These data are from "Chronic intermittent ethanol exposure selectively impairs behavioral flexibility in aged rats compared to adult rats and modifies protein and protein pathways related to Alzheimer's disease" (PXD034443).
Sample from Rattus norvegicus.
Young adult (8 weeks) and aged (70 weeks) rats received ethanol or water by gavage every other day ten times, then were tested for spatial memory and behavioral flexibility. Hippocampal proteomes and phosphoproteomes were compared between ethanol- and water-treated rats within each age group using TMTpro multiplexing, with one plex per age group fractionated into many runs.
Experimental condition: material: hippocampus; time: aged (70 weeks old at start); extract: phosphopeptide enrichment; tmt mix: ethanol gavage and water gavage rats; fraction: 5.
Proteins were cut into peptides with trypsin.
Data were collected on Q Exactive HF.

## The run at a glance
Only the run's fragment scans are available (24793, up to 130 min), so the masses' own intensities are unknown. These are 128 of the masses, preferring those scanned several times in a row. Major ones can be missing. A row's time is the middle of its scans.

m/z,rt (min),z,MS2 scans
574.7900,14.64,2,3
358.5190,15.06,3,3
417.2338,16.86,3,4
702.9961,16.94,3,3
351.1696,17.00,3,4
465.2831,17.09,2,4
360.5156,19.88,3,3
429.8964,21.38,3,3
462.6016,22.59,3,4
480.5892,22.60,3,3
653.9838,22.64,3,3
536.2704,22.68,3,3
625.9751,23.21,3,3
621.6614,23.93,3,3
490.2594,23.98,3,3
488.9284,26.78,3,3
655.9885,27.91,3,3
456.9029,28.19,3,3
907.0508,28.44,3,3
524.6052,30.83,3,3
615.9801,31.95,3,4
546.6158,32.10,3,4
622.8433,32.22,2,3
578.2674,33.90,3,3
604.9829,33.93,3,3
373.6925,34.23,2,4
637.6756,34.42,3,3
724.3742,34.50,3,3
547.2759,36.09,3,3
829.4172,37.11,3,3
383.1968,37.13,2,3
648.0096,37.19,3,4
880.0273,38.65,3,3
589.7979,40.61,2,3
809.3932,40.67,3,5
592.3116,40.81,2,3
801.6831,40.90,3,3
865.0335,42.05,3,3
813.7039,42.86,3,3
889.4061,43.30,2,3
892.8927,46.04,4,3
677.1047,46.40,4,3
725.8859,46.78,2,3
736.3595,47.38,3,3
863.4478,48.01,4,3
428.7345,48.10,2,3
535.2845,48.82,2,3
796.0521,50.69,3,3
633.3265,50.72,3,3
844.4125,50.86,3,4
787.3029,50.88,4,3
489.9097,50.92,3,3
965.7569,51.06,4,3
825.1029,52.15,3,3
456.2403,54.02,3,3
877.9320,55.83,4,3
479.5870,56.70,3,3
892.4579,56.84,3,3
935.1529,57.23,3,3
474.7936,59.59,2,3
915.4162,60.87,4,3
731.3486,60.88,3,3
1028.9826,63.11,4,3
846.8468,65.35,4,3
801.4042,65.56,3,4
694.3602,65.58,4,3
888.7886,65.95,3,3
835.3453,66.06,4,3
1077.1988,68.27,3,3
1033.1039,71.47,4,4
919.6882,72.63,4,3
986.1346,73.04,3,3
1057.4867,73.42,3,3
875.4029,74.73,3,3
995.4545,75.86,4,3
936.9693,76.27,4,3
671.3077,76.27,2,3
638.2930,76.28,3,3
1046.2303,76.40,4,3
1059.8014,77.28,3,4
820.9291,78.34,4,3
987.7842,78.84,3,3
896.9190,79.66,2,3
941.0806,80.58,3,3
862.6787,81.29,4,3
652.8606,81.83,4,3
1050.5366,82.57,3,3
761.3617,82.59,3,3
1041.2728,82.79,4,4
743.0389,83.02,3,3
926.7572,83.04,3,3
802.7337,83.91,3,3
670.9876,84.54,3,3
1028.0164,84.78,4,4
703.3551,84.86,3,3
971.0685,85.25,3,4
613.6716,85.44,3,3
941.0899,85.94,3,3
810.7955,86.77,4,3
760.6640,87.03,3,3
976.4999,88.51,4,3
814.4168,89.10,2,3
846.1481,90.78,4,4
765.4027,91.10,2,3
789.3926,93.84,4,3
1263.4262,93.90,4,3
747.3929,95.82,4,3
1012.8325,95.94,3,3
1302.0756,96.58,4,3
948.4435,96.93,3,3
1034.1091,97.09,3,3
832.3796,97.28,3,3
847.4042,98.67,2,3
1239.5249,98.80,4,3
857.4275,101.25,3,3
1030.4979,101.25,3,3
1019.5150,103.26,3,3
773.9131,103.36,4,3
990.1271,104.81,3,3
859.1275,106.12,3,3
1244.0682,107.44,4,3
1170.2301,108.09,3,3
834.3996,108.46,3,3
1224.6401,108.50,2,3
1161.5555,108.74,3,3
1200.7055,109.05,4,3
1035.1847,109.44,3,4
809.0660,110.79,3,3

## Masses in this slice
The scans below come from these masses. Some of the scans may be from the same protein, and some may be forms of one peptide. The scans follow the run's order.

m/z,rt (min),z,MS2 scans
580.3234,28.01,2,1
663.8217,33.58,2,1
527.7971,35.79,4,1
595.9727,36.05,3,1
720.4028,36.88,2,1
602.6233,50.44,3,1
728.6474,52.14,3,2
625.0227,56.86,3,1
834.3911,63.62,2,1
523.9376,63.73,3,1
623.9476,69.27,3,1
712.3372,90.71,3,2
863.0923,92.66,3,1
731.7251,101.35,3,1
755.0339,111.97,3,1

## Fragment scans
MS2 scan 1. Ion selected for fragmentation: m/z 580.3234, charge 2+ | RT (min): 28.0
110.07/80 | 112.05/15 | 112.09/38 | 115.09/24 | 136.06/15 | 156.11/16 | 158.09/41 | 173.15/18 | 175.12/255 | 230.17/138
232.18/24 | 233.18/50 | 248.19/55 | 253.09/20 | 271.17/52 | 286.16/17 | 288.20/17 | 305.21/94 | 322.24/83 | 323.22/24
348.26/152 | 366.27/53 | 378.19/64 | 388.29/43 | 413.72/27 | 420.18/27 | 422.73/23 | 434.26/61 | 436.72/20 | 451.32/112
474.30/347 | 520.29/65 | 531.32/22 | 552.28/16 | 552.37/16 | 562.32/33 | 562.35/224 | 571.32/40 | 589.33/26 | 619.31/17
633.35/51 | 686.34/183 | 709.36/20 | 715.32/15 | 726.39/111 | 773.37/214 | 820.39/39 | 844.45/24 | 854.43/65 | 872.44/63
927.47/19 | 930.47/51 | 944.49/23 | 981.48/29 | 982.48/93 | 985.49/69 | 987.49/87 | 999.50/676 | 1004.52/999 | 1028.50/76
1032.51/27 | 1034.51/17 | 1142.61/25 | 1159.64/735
Putative peptide: (+304.21)-EHDSVLR (high)
Source protein: Aspartate aminotransferase, cytoplasmic (Got1, P13221)
What each peak is: immonium H = 110.07; immonium R-NH3 = 112.09; y1-NH3 = 158.09; y1 = 175.12; y2-NH3 = 271.17; y5-H2O++ = 286.16; y2 = 288.20; whole tag = 305.21; b4-H2O++ = 378.19; b1 = 434.26; b5++ = 436.72; y4 = 474.30; b2 = 571.32; y5 = 589.33; b3 = 686.34; y6-NH3 = 709.36; y6 = 726.39; b4 = 773.37; a5 = 844.45; b5-H2O = 854.43; b5 = 872.44; prec = 1159.64

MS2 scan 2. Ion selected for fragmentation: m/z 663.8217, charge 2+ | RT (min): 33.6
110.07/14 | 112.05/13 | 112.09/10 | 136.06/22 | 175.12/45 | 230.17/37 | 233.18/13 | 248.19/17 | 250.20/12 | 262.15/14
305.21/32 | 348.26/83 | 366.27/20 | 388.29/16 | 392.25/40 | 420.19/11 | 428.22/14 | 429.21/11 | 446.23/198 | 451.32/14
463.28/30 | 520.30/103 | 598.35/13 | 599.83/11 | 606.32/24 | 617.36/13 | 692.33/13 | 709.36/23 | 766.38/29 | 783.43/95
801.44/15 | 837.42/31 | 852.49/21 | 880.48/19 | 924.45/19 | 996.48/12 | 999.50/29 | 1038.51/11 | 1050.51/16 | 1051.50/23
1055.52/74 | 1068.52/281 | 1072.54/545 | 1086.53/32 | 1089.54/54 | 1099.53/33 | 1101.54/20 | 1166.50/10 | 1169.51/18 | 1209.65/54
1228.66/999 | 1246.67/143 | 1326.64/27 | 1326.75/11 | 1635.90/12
Putative peptide: (+304.21)-SAGPPS(+79.97)PSSR (high)
Source protein: Drebrin-like protein (Dbnl, Q9JHL4)
What each peak is: immonium R-NH3 = 112.09; y1 = 175.12; y2 = 262.15; whole tag = 305.21; b1 = 392.25; y4-H2O = 428.22; y4-NH3 = 429.21; y4 = 446.23; b2 = 463.28; b3 = 520.30; b4 = 617.36; y7-H3PO4 = 709.36; y8-H3PO4 = 766.38; b6-H3PO4 = 783.43; y9-H3PO4 = 837.42; b7-H3PO4 = 880.48; prec = 1326.64

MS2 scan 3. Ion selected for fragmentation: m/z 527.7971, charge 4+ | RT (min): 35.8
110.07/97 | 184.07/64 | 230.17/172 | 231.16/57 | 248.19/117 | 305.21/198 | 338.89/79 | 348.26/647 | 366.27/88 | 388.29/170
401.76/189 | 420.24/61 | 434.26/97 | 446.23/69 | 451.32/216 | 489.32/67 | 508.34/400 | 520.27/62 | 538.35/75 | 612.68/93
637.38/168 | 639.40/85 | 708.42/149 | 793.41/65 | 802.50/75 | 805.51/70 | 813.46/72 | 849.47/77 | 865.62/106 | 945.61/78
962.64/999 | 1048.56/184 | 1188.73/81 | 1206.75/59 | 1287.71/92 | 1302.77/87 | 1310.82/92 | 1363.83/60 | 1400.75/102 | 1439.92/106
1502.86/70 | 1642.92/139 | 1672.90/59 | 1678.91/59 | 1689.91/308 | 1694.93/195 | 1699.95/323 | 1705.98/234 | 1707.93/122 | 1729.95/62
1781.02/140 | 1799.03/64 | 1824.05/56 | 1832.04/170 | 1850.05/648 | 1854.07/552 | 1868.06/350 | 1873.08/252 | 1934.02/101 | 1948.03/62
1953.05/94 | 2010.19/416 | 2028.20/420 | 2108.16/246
Putative peptide: (+304.21)-RK(+304.21)S(+79.97)PENAEGK(+304.21) (high)
Source protein: High mobility group nucleosome-binding domain-containing protein 3 (Hmgn3, Q66H40)
What each peak is: b1++ = 231.16; whole tag = 305.21; y1 = 451.32; y2 = 508.34; y3 = 637.38; y4 = 708.42; a2 = 865.62; b3-H3PO4 = 962.64; y7 = 1048.56; b5-H3PO4 = 1188.73; b6-H3PO4 = 1302.77; b6 = 1400.75; b8-H3PO4 = 1502.86; prec = 2108.16

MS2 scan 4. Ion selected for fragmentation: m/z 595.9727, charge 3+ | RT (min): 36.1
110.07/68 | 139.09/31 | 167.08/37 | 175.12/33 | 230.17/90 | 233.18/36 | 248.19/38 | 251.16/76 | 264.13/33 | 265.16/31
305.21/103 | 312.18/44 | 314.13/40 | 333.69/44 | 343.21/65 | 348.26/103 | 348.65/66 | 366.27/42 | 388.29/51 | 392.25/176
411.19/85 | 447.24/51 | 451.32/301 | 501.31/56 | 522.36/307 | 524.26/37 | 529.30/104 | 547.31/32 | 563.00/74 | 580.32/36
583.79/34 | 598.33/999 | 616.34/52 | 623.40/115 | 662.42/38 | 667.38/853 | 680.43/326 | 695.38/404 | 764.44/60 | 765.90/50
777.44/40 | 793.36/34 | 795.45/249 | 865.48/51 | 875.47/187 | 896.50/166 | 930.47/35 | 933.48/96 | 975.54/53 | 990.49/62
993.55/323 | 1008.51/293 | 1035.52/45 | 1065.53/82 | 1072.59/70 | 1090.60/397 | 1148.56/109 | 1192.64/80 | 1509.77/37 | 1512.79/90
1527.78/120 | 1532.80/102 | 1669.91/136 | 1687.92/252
Putative peptide: (+304.21)-SHS(+79.97)PPTDGTAK(+304.21) (high)
Source protein: polynucleotide adenylyltransferase (Papolg, A6JQ80)
What each peak is: immonium H = 110.07; b2++ = 265.16; whole tag = 305.21; PTD internal = 314.13; b3++ = 348.65; b1 = 392.25; PPTD internal = 411.19; b6-H3PO4++ = 447.24; y1 = 451.32; a2 = 501.31; y2 = 522.36; b2 = 529.30; y9-H3PO4++ = 580.32; b9-H3PO4++ = 583.79; b3-H3PO4 = 598.33; y3 = 623.40; y4-H2O = 662.42; y4 = 680.43; b4-H3PO4 = 695.38; y5-H2O = 777.44; b4 = 793.36; y5 = 795.45; y6 = 896.50; y7-H2O = 975.54; y7 = 993.55; b7-H3PO4 = 1008.51; b8-H3PO4 = 1065.53; y8-H2O = 1072.59; y8 = 1090.60

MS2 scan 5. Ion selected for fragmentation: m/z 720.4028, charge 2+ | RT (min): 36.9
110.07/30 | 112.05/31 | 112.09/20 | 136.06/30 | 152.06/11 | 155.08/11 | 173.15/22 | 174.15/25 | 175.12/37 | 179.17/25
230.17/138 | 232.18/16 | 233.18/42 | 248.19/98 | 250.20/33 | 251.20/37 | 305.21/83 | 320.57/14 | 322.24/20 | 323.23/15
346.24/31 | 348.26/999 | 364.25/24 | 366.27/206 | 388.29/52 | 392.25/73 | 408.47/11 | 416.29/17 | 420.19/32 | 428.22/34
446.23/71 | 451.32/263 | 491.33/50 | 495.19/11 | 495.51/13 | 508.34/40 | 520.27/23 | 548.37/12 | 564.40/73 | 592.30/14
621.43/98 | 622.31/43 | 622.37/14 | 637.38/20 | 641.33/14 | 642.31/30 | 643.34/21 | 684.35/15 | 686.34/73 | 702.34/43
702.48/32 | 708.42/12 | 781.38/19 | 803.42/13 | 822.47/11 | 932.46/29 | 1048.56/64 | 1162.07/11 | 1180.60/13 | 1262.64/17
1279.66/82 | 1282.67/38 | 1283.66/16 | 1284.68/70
Against scan 3, this peptide measures about 668.37 Da lighter. The peaks in common include scan 3's y1, y2, y3, y4 and y7.
Putative peptide: (+304.21)-SPENAEGK(+304.21) (high)
Source protein: High mobility group nucleosome-binding domain-containing protein 3 (Hmgn3, Q66H40)
What each peak is: whole tag = 305.21; a1 = 364.25; b1 = 392.25; y1 = 451.32; y2 = 508.34; y3 = 637.38; y4 = 708.42; b5 = 803.42; y5 = 822.47; b6 = 932.46; y7 = 1048.56

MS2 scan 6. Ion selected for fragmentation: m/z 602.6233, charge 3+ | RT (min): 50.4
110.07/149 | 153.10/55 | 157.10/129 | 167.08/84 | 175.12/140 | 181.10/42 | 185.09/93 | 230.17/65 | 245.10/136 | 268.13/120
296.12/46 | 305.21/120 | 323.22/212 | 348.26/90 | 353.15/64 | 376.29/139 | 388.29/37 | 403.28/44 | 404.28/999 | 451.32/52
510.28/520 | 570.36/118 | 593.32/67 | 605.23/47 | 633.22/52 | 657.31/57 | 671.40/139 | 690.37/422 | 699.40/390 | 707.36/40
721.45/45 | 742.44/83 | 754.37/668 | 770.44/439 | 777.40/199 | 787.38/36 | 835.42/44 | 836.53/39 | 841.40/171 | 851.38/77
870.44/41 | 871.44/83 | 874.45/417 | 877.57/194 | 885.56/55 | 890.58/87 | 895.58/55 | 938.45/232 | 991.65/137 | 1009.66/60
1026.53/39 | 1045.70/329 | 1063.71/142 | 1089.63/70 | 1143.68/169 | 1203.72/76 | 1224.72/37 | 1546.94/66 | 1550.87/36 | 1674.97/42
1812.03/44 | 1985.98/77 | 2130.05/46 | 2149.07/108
Putative peptide: (+304.21)-VPS(+79.97)EAPSPM(+15.99)PTHR (high)
Source protein: Sodium-dependent neutral amino acid transporter SLC6A17 (Slc6a17, P31662)
What each peak is: immonium H = 110.07; PS-CO internal = 157.10; PS-H2O internal = 167.08; y1 = 175.12; PS internal = 185.09; PM(+15.99) internal = 245.10; whole tag = 305.21; a1 = 376.29; b1 = 404.28; y4 = 510.28; b3-H3PO4 = 570.36; y5-CH4SO = 593.32; y5 = 657.31; y6-CH4SO = 690.37; b4-H3PO4 = 699.40; y6 = 754.37; b5-H3PO4 = 770.44; y7-CH4SO = 777.40; y7 = 841.40; y8-CH4SO = 874.45; y8 = 938.45

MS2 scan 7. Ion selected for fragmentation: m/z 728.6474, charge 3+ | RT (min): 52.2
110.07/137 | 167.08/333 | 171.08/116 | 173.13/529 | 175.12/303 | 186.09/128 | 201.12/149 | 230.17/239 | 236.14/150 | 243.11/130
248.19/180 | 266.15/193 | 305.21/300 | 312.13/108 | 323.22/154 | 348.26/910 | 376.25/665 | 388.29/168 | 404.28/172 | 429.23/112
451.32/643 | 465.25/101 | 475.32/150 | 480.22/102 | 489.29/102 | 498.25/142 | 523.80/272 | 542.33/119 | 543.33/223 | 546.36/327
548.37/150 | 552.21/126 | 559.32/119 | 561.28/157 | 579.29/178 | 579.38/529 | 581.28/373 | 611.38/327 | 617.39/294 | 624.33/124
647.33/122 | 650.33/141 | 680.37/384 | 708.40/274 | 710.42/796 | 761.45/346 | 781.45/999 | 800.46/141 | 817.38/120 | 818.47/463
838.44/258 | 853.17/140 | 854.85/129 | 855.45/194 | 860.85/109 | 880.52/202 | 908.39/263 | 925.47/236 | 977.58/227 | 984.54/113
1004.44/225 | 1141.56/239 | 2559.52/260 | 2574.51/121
Putative peptide: (+304.21)-VAAAGSGPS(+79.97)PPC(+57.02)S(+79.97)PGHDR (high)
Source protein: Phosphatidylinositol 4-kinase type 2-alpha (Pi4k2a, Q99M64)
What each peak is: immonium H = 110.07; y1 = 175.12; whole tag = 305.21; b1 = 404.28; b2 = 475.32; b3 = 546.36; y5 = 581.28; b4 = 617.39; b6 = 761.45; b7-H2O = 800.46; b7 = 818.47; b9-H3PO4 = 984.54; y9-H3PO4 = 1004.44

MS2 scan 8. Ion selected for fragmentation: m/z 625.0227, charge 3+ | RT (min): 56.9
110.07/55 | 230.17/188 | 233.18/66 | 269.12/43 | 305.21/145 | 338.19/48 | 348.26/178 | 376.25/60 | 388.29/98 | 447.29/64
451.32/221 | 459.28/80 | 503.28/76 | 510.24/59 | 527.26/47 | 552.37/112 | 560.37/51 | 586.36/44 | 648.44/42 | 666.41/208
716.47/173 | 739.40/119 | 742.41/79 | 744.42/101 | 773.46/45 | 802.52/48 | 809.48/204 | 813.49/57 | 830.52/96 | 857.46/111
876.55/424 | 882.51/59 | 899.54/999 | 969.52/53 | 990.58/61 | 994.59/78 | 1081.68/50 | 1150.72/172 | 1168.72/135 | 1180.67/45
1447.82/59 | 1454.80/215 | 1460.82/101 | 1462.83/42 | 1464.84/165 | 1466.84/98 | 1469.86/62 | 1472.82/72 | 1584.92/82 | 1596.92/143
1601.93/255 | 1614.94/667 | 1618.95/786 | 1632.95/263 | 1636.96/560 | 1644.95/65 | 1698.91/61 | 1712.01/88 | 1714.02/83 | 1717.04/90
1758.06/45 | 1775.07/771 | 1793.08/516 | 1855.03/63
Putative peptide: (+304.21)-AALRNS(+79.97)PINTK(+304.21) (high)
Source protein: Actin-related protein 2/3 complex subunit 5-like protein (Arpc5l, A1L108)
What each peak is: whole tag = 305.21; a1 = 348.26; b1 = 376.25; b2 = 447.29; y1 = 451.32; y2 = 552.37; b3 = 560.37; y3 = 666.41; b4 = 716.47; a5 = 802.52; b5-NH3 = 813.49; b5 = 830.52; y5 = 876.55; b6-H3PO4 = 899.54

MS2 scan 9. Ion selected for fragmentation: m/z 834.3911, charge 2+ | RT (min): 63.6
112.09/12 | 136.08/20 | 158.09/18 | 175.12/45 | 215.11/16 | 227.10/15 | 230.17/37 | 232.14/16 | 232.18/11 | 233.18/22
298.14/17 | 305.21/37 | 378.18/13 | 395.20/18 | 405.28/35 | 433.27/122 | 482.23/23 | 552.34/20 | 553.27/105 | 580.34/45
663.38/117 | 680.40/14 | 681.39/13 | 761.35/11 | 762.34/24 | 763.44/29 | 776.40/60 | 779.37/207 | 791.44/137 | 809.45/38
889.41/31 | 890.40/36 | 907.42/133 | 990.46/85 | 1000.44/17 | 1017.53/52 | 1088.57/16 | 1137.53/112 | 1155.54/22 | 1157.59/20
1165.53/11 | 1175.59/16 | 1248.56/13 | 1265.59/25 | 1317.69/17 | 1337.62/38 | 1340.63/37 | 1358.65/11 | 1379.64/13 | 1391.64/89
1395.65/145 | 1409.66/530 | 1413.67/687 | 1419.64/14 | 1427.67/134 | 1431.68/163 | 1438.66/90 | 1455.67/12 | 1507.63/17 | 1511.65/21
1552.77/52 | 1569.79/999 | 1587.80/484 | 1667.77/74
Putative peptide: (+304.21)-QFT(+79.97)QPEASYGR (high)
Source protein: Drebrin-like protein (Dbnl, Q9JHL4)
What each peak is: immonium R-NH3 = 112.09; immonium Y = 136.08; y1-NH3 = 158.09; y1 = 175.12; y2-NH3 = 215.11; y2 = 232.14; PEA internal = 298.14; whole tag = 305.21; y3-NH3 = 378.18; y3 = 395.20; a1 = 405.28; b1 = 433.27; y4 = 482.23; a2 = 552.34; y5 = 553.27; b2 = 580.34; b3-H3PO4 = 663.38; b3 = 761.35; y7-NH3 = 762.34; y7 = 779.37; b4-H3PO4 = 791.44; b4 = 889.41; y8-NH3 = 890.40; y8 = 907.42; y9-H3PO4 = 990.46; b6-H3PO4 = 1017.53; b7-H3PO4 = 1088.57; y10-H3PO4 = 1137.53; b8-H3PO4 = 1175.59; prec = 1667.77

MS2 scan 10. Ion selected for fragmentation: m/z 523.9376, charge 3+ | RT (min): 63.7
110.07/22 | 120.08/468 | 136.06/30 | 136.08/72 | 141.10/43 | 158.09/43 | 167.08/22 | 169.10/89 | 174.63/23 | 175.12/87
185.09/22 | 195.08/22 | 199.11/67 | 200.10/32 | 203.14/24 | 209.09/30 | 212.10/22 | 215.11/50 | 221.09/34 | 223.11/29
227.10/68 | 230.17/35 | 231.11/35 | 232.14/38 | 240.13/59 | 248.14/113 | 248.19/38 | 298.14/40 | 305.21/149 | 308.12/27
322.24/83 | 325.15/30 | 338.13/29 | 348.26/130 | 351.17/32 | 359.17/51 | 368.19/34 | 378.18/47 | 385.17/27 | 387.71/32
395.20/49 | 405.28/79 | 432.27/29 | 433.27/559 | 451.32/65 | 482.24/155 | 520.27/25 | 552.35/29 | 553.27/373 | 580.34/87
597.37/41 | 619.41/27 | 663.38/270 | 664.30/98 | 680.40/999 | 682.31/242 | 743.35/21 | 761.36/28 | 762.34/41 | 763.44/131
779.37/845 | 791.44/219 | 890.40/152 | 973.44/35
Compared with scan 9, this peptide measures about 97.98 Da lighter. The peaks in common include that scan's b1, b2, y1, y2, y3, y4, y5 and y7. Shifted by that mass: scan 9's b3 to 663.38, b4 to 791.44.
Putative peptide: (+304.21)-QFT(-18.01)QPEASYGR (fairly high)
Source protein: Drebrin-like protein (Dbnl, Q9JHL4)
What each peak is: immonium F = 120.08; immonium Y = 136.08; y1-NH3 = 158.09; y1 = 175.12; PE-CO internal = 199.11; PE-H2O internal = 209.09; T(-18.01)Q internal = 212.10; y2-NH3 = 215.11; YG internal = 221.09; PE internal = 227.10; FT(-18.01) internal = 231.11; y2 = 232.14; PEA internal = 298.14; whole tag = 305.21; SYG internal = 308.12; FT(-18.01)Q internal = 359.17; y3-NH3 = 378.18; PEAS internal = 385.17; y3 = 395.20; a1 = 405.28; b1 = 433.27; y4 = 482.24; a2 = 552.35; y5 = 553.27; b2 = 580.34; b3 = 663.38; y6-H2O = 664.30; y6 = 682.31; y7-H2O = 761.36; y7-NH3 = 762.34; a4 = 763.44; y7 = 779.37; b4 = 791.44; y8-NH3 = 890.40; y9-NH3 = 973.44

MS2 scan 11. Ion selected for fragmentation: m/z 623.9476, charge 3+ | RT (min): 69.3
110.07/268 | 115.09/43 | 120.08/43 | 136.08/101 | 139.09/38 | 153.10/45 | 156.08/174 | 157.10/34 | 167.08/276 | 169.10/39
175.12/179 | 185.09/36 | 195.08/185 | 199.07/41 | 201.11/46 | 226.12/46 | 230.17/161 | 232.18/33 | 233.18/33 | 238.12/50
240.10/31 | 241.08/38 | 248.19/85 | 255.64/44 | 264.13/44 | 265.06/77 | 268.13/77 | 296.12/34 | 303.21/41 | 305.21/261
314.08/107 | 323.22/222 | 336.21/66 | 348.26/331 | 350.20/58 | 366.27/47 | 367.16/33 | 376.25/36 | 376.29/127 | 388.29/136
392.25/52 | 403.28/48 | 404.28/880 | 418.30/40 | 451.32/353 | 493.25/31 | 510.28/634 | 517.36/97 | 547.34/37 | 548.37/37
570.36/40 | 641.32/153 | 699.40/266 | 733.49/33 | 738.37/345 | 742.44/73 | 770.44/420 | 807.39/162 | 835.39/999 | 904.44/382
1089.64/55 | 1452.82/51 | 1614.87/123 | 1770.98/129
Compared with scan 6, this peptide measures about 63.97 Da heavier. Shared peaks include scan 6's b1, y1 and y4.
Putative peptide: (+304.21)-VPS(+79.97)EAPS(+79.97)PMPTHR (high)
Source protein: Sodium-dependent neutral amino acid transporter SLC6A17 (Slc6a17, P31662)
What each peak is: immonium H = 110.07; AP internal = 169.10; y1 = 175.12; y4++ = 255.64; PS(+79.97) internal = 265.06; whole tag = 305.21; a1 = 376.29; b1 = 404.28; y4-NH3 = 493.25; y4 = 510.28; b3-H3PO4 = 570.36; y5 = 641.32; b4-H3PO4 = 699.40; y6 = 738.37; b5-H3PO4 = 770.44; y7-H3PO4 = 807.39; y8-H3PO4 = 904.44

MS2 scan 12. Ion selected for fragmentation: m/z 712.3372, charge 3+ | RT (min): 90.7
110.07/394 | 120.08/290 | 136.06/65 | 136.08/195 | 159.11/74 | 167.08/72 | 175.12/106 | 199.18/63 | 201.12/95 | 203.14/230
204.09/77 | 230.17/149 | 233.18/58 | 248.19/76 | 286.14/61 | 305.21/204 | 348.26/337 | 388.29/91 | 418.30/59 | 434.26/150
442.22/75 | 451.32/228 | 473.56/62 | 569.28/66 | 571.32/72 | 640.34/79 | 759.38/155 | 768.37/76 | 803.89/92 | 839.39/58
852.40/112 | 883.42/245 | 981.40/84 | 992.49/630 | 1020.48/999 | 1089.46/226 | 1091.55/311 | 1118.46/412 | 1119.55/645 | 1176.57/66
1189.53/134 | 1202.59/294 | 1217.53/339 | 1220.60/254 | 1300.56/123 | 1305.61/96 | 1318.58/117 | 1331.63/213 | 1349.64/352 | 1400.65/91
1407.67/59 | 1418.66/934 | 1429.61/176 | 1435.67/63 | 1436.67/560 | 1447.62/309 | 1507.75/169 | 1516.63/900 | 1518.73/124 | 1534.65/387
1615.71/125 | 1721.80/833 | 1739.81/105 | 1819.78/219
Putative peptide: (+304.21)-EHS(+79.97)NEHVTESVADLLA (high)
Source protein: Sodium-dependent neutral amino acid transporter SLC6A17 (Slc6a17, P31662)
What each peak is: immonium H = 110.07; VT internal = 201.12; y2 = 203.14; VAD internal = 286.14; whole tag = 305.21; b1 = 434.26; b5-H3PO4++ = 442.22; b2 = 571.32; b3-H3PO4 = 640.34; b11-H3PO4++ = 768.37; b12-H3PO4++ = 803.89; b5-H3PO4 = 883.42; b5 = 981.40; b6-H3PO4 = 1020.48; b6 = 1118.46; b7-H3PO4 = 1119.55; a7 = 1189.53; b7 = 1217.53; b8-H3PO4 = 1220.60; b8-H2O = 1300.56; b8 = 1318.58; b9-H3PO4 = 1349.64; b9-H2O = 1429.61; b10-H3PO4 = 1436.67; b9 = 1447.62; b10-H2O = 1516.63; b10 = 1534.65; b11-H2O = 1615.71; b13-H3PO4 = 1721.80; b13 = 1819.78

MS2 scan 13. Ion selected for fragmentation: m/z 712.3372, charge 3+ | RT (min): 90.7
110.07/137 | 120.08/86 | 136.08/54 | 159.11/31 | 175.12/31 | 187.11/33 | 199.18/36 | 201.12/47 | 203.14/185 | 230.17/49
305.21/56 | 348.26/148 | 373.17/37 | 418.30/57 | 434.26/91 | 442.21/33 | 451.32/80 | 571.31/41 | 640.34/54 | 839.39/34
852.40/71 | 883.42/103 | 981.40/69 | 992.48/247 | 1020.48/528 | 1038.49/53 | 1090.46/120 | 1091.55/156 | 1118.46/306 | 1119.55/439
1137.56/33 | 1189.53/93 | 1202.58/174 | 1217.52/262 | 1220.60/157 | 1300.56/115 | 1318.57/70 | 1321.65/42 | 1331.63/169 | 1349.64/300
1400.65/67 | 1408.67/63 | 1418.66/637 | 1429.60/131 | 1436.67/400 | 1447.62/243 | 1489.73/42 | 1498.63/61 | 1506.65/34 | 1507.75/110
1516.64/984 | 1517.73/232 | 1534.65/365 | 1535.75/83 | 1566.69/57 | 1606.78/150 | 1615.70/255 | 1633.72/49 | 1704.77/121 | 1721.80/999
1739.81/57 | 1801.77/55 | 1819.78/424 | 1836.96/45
Same precursor as scan 12 and at about the same time. Recurring here: that scan's b5, b6, b7, b8, b9, b10, b13 and y2.
Putative peptide: (+304.21)-EHS(+79.97)NEHVTESVADLLA (high)
Source protein: Sodium-dependent neutral amino acid transporter SLC6A17 (Slc6a17, P31662)
What each peak is: immonium H = 110.07; SV-CO internal = 159.11; SV internal = 187.11; VT internal = 201.12; y2 = 203.14; whole tag = 305.21; SVAD internal = 373.17; b1 = 434.26; b5-H3PO4++ = 442.21; b2 = 571.31; b3-H3PO4 = 640.34; b5-H3PO4 = 883.42; b5 = 981.40; b6-H3PO4 = 1020.48; a6 = 1090.46; b6 = 1118.46; b7-H3PO4 = 1119.55; a7 = 1189.53; b7 = 1217.52; b8-H3PO4 = 1220.60; b8-H2O = 1300.56; b8 = 1318.57; b9-H3PO4 = 1349.64; b9-H2O = 1429.60; b10-H3PO4 = 1436.67; b9 = 1447.62; a10 = 1506.65; b10-H2O = 1516.64; b10 = 1534.65; b11-H3PO4 = 1535.75; b12-H3PO4 = 1606.78; b11-H2O = 1615.70; b11 = 1633.72; b13-H3PO4 = 1721.80; b13-H2O = 1801.77; b13 = 1819.78

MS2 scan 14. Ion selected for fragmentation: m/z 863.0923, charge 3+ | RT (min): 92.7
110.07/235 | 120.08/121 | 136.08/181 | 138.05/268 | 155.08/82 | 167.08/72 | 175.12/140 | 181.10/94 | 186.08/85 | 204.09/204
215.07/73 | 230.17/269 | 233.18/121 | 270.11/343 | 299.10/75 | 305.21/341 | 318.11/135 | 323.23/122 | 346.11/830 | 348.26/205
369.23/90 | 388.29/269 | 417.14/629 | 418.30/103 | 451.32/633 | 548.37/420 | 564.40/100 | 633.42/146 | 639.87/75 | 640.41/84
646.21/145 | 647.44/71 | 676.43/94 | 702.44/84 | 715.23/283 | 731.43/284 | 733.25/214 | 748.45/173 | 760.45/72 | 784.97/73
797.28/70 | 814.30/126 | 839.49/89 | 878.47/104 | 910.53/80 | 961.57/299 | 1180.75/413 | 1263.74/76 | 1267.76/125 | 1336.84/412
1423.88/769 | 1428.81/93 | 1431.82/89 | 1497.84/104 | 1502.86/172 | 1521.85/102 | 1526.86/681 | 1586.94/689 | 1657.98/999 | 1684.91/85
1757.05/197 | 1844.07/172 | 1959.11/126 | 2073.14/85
Putative peptide: no reliable match

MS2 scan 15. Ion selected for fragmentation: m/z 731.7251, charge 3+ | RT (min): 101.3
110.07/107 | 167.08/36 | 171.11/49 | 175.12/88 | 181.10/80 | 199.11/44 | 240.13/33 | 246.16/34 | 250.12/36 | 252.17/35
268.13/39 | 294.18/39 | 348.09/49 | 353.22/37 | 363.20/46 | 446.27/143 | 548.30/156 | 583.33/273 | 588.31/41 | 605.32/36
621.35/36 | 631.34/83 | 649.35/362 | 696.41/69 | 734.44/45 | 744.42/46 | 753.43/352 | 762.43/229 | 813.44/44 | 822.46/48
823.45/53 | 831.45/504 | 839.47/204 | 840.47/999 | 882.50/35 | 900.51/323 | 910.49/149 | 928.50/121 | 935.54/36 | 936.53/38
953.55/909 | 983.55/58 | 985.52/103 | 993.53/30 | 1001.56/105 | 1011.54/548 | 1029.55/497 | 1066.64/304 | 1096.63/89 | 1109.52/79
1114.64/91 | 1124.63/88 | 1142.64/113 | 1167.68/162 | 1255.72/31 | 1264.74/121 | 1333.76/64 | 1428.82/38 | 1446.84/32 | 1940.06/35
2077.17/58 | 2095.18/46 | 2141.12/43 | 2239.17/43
Putative peptide: (+304.21)-DQTLS(+79.97)PTIISGLHSIAR (high)
Source protein: Protein transport protein Sec31A (Sec31a, Q9Z2Q1)
What each peak is: immonium H = 110.07; GL internal = 171.11; y1 = 175.12; PT-H2O internal = 181.10; PT internal = 199.11; y2 = 246.16; y4 = 446.27; b2 = 548.30; y5 = 583.33; a3 = 621.35; b3-H2O = 631.34; b3 = 649.35; y6 = 696.41; a4 = 734.44; b4-H2O = 744.42; y7 = 753.43; b4 = 762.43; y8-H2O = 822.46; b5-H3PO4 = 831.45; y8 = 840.47; b6-H3PO4 = 928.50; y9-H2O = 935.54; y9-NH3 = 936.53; y9 = 953.55; b7-H3PO4 = 1029.55; y10 = 1066.64; b7-H2O = 1109.52; b8-H3PO4 = 1142.64; y11 = 1167.68; b9-H3PO4 = 1255.72; y12 = 1264.74; y13-H3PO4 = 1333.76; y14-H3PO4 = 1446.84

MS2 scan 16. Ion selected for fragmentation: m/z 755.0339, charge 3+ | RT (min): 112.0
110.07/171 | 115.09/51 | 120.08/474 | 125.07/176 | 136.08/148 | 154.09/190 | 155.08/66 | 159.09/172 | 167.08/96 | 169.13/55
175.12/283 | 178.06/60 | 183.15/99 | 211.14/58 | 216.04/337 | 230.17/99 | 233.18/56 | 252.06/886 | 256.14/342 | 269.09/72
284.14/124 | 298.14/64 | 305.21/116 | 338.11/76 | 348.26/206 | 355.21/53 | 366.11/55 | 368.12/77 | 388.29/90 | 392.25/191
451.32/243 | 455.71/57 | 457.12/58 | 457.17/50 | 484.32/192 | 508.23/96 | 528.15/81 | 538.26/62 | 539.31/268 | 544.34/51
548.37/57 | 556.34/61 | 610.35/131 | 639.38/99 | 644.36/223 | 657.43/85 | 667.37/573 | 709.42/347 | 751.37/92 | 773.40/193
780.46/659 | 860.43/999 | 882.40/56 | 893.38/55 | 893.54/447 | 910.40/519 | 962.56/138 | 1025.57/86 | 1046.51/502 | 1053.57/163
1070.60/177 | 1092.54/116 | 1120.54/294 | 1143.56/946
Putative peptide: (+304.21)-SFQY(+79.97)PLPWSEC(+57.02)PVIR (high)
Source protein: Sodium-dependent neutral amino acid transporter SLC6A17 (Slc6a17, P31662)
What each peak is: immonium F = 120.08; immonium Y = 136.08; immonium W = 159.09; y1 = 175.12; PL-CO internal = 183.15; PL internal = 211.14; immonium Y(ph) = 216.04; PW-CO internal = 256.14; PW internal = 284.14; whole tag = 305.21; b1 = 392.25; y4 = 484.32; b2 = 539.31; a3 = 639.38; y5 = 644.36; b3 = 667.37; y6 = 773.40; y7 = 860.43; a4 = 882.40; b4-NH3 = 893.38; b4 = 910.40; y8 = 1046.51; a6 = 1092.54; b6 = 1120.54; y9 = 1143.56

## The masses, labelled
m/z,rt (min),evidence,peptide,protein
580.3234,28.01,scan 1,(+304.21)-EHDSVLR,Got1
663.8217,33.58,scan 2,(+304.21)-SAGPPS(+79.97)PSSR,Dbnl
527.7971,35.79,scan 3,(+304.21)-RK(+304.21)S(+79.97)PENAEGK(+304.21),Hmgn3
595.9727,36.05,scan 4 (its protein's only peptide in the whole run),(+304.21)-SHS(+79.97)PPTDGTAK(+304.21),Papolg (rests on one peptide)
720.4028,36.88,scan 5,(+304.21)-SPENAEGK(+304.21),Hmgn3
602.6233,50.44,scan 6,(+304.21)-VPS(+79.97)EAPSPM(+15.99)PTHR,Slc6a17
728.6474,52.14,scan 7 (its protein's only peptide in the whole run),(+304.21)-VAAAGSGPS(+79.97)PPC(+57.02)S(+79.97)PGHDR,Pi4k2a (rests on one peptide)
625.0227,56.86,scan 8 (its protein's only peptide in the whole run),(+304.21)-AALRNS(+79.97)PINTK(+304.21),Arpc5l (rests on one peptide)
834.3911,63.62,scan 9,(+304.21)-QFT(+79.97)QPEASYGR,Dbnl
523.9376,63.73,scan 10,(+304.21)-QFT(-18.01)QPEASYGR,Dbnl
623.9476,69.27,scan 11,(+304.21)-VPS(+79.97)EAPS(+79.97)PMPTHR,Slc6a17
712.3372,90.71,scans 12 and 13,(+304.21)-EHS(+79.97)NEHVTESVADLLA,Slc6a17
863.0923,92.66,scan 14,no label,-
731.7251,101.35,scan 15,(+304.21)-DQTLS(+79.97)PTIISGLHSIAR,Sec31a
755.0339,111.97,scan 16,(+304.21)-SFQY(+79.97)PLPWSEC(+57.02)PVIR,Slc6a17

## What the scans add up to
- Scans 2, 9 and 10: 2 peptides of Drebrin-like protein (Dbnl, Q9JHL4). These scans cover residues 230-239 and 297-307 of its 436 residues.
- Scans 3 and 5: 2 peptides of High mobility group nucleosome-binding domain-containing protein 3 (Hmgn3, Q66H40). These scans cover residues 4-13 of its 95 residues.
- Scans 6, 11, 12, 13 and 16: 3 peptides of Sodium-dependent neutral amino acid transporter SLC6A17 (Slc6a17, P31662). These scans cover residues 11-26, 171-185 and 680-692 of its 727 residues.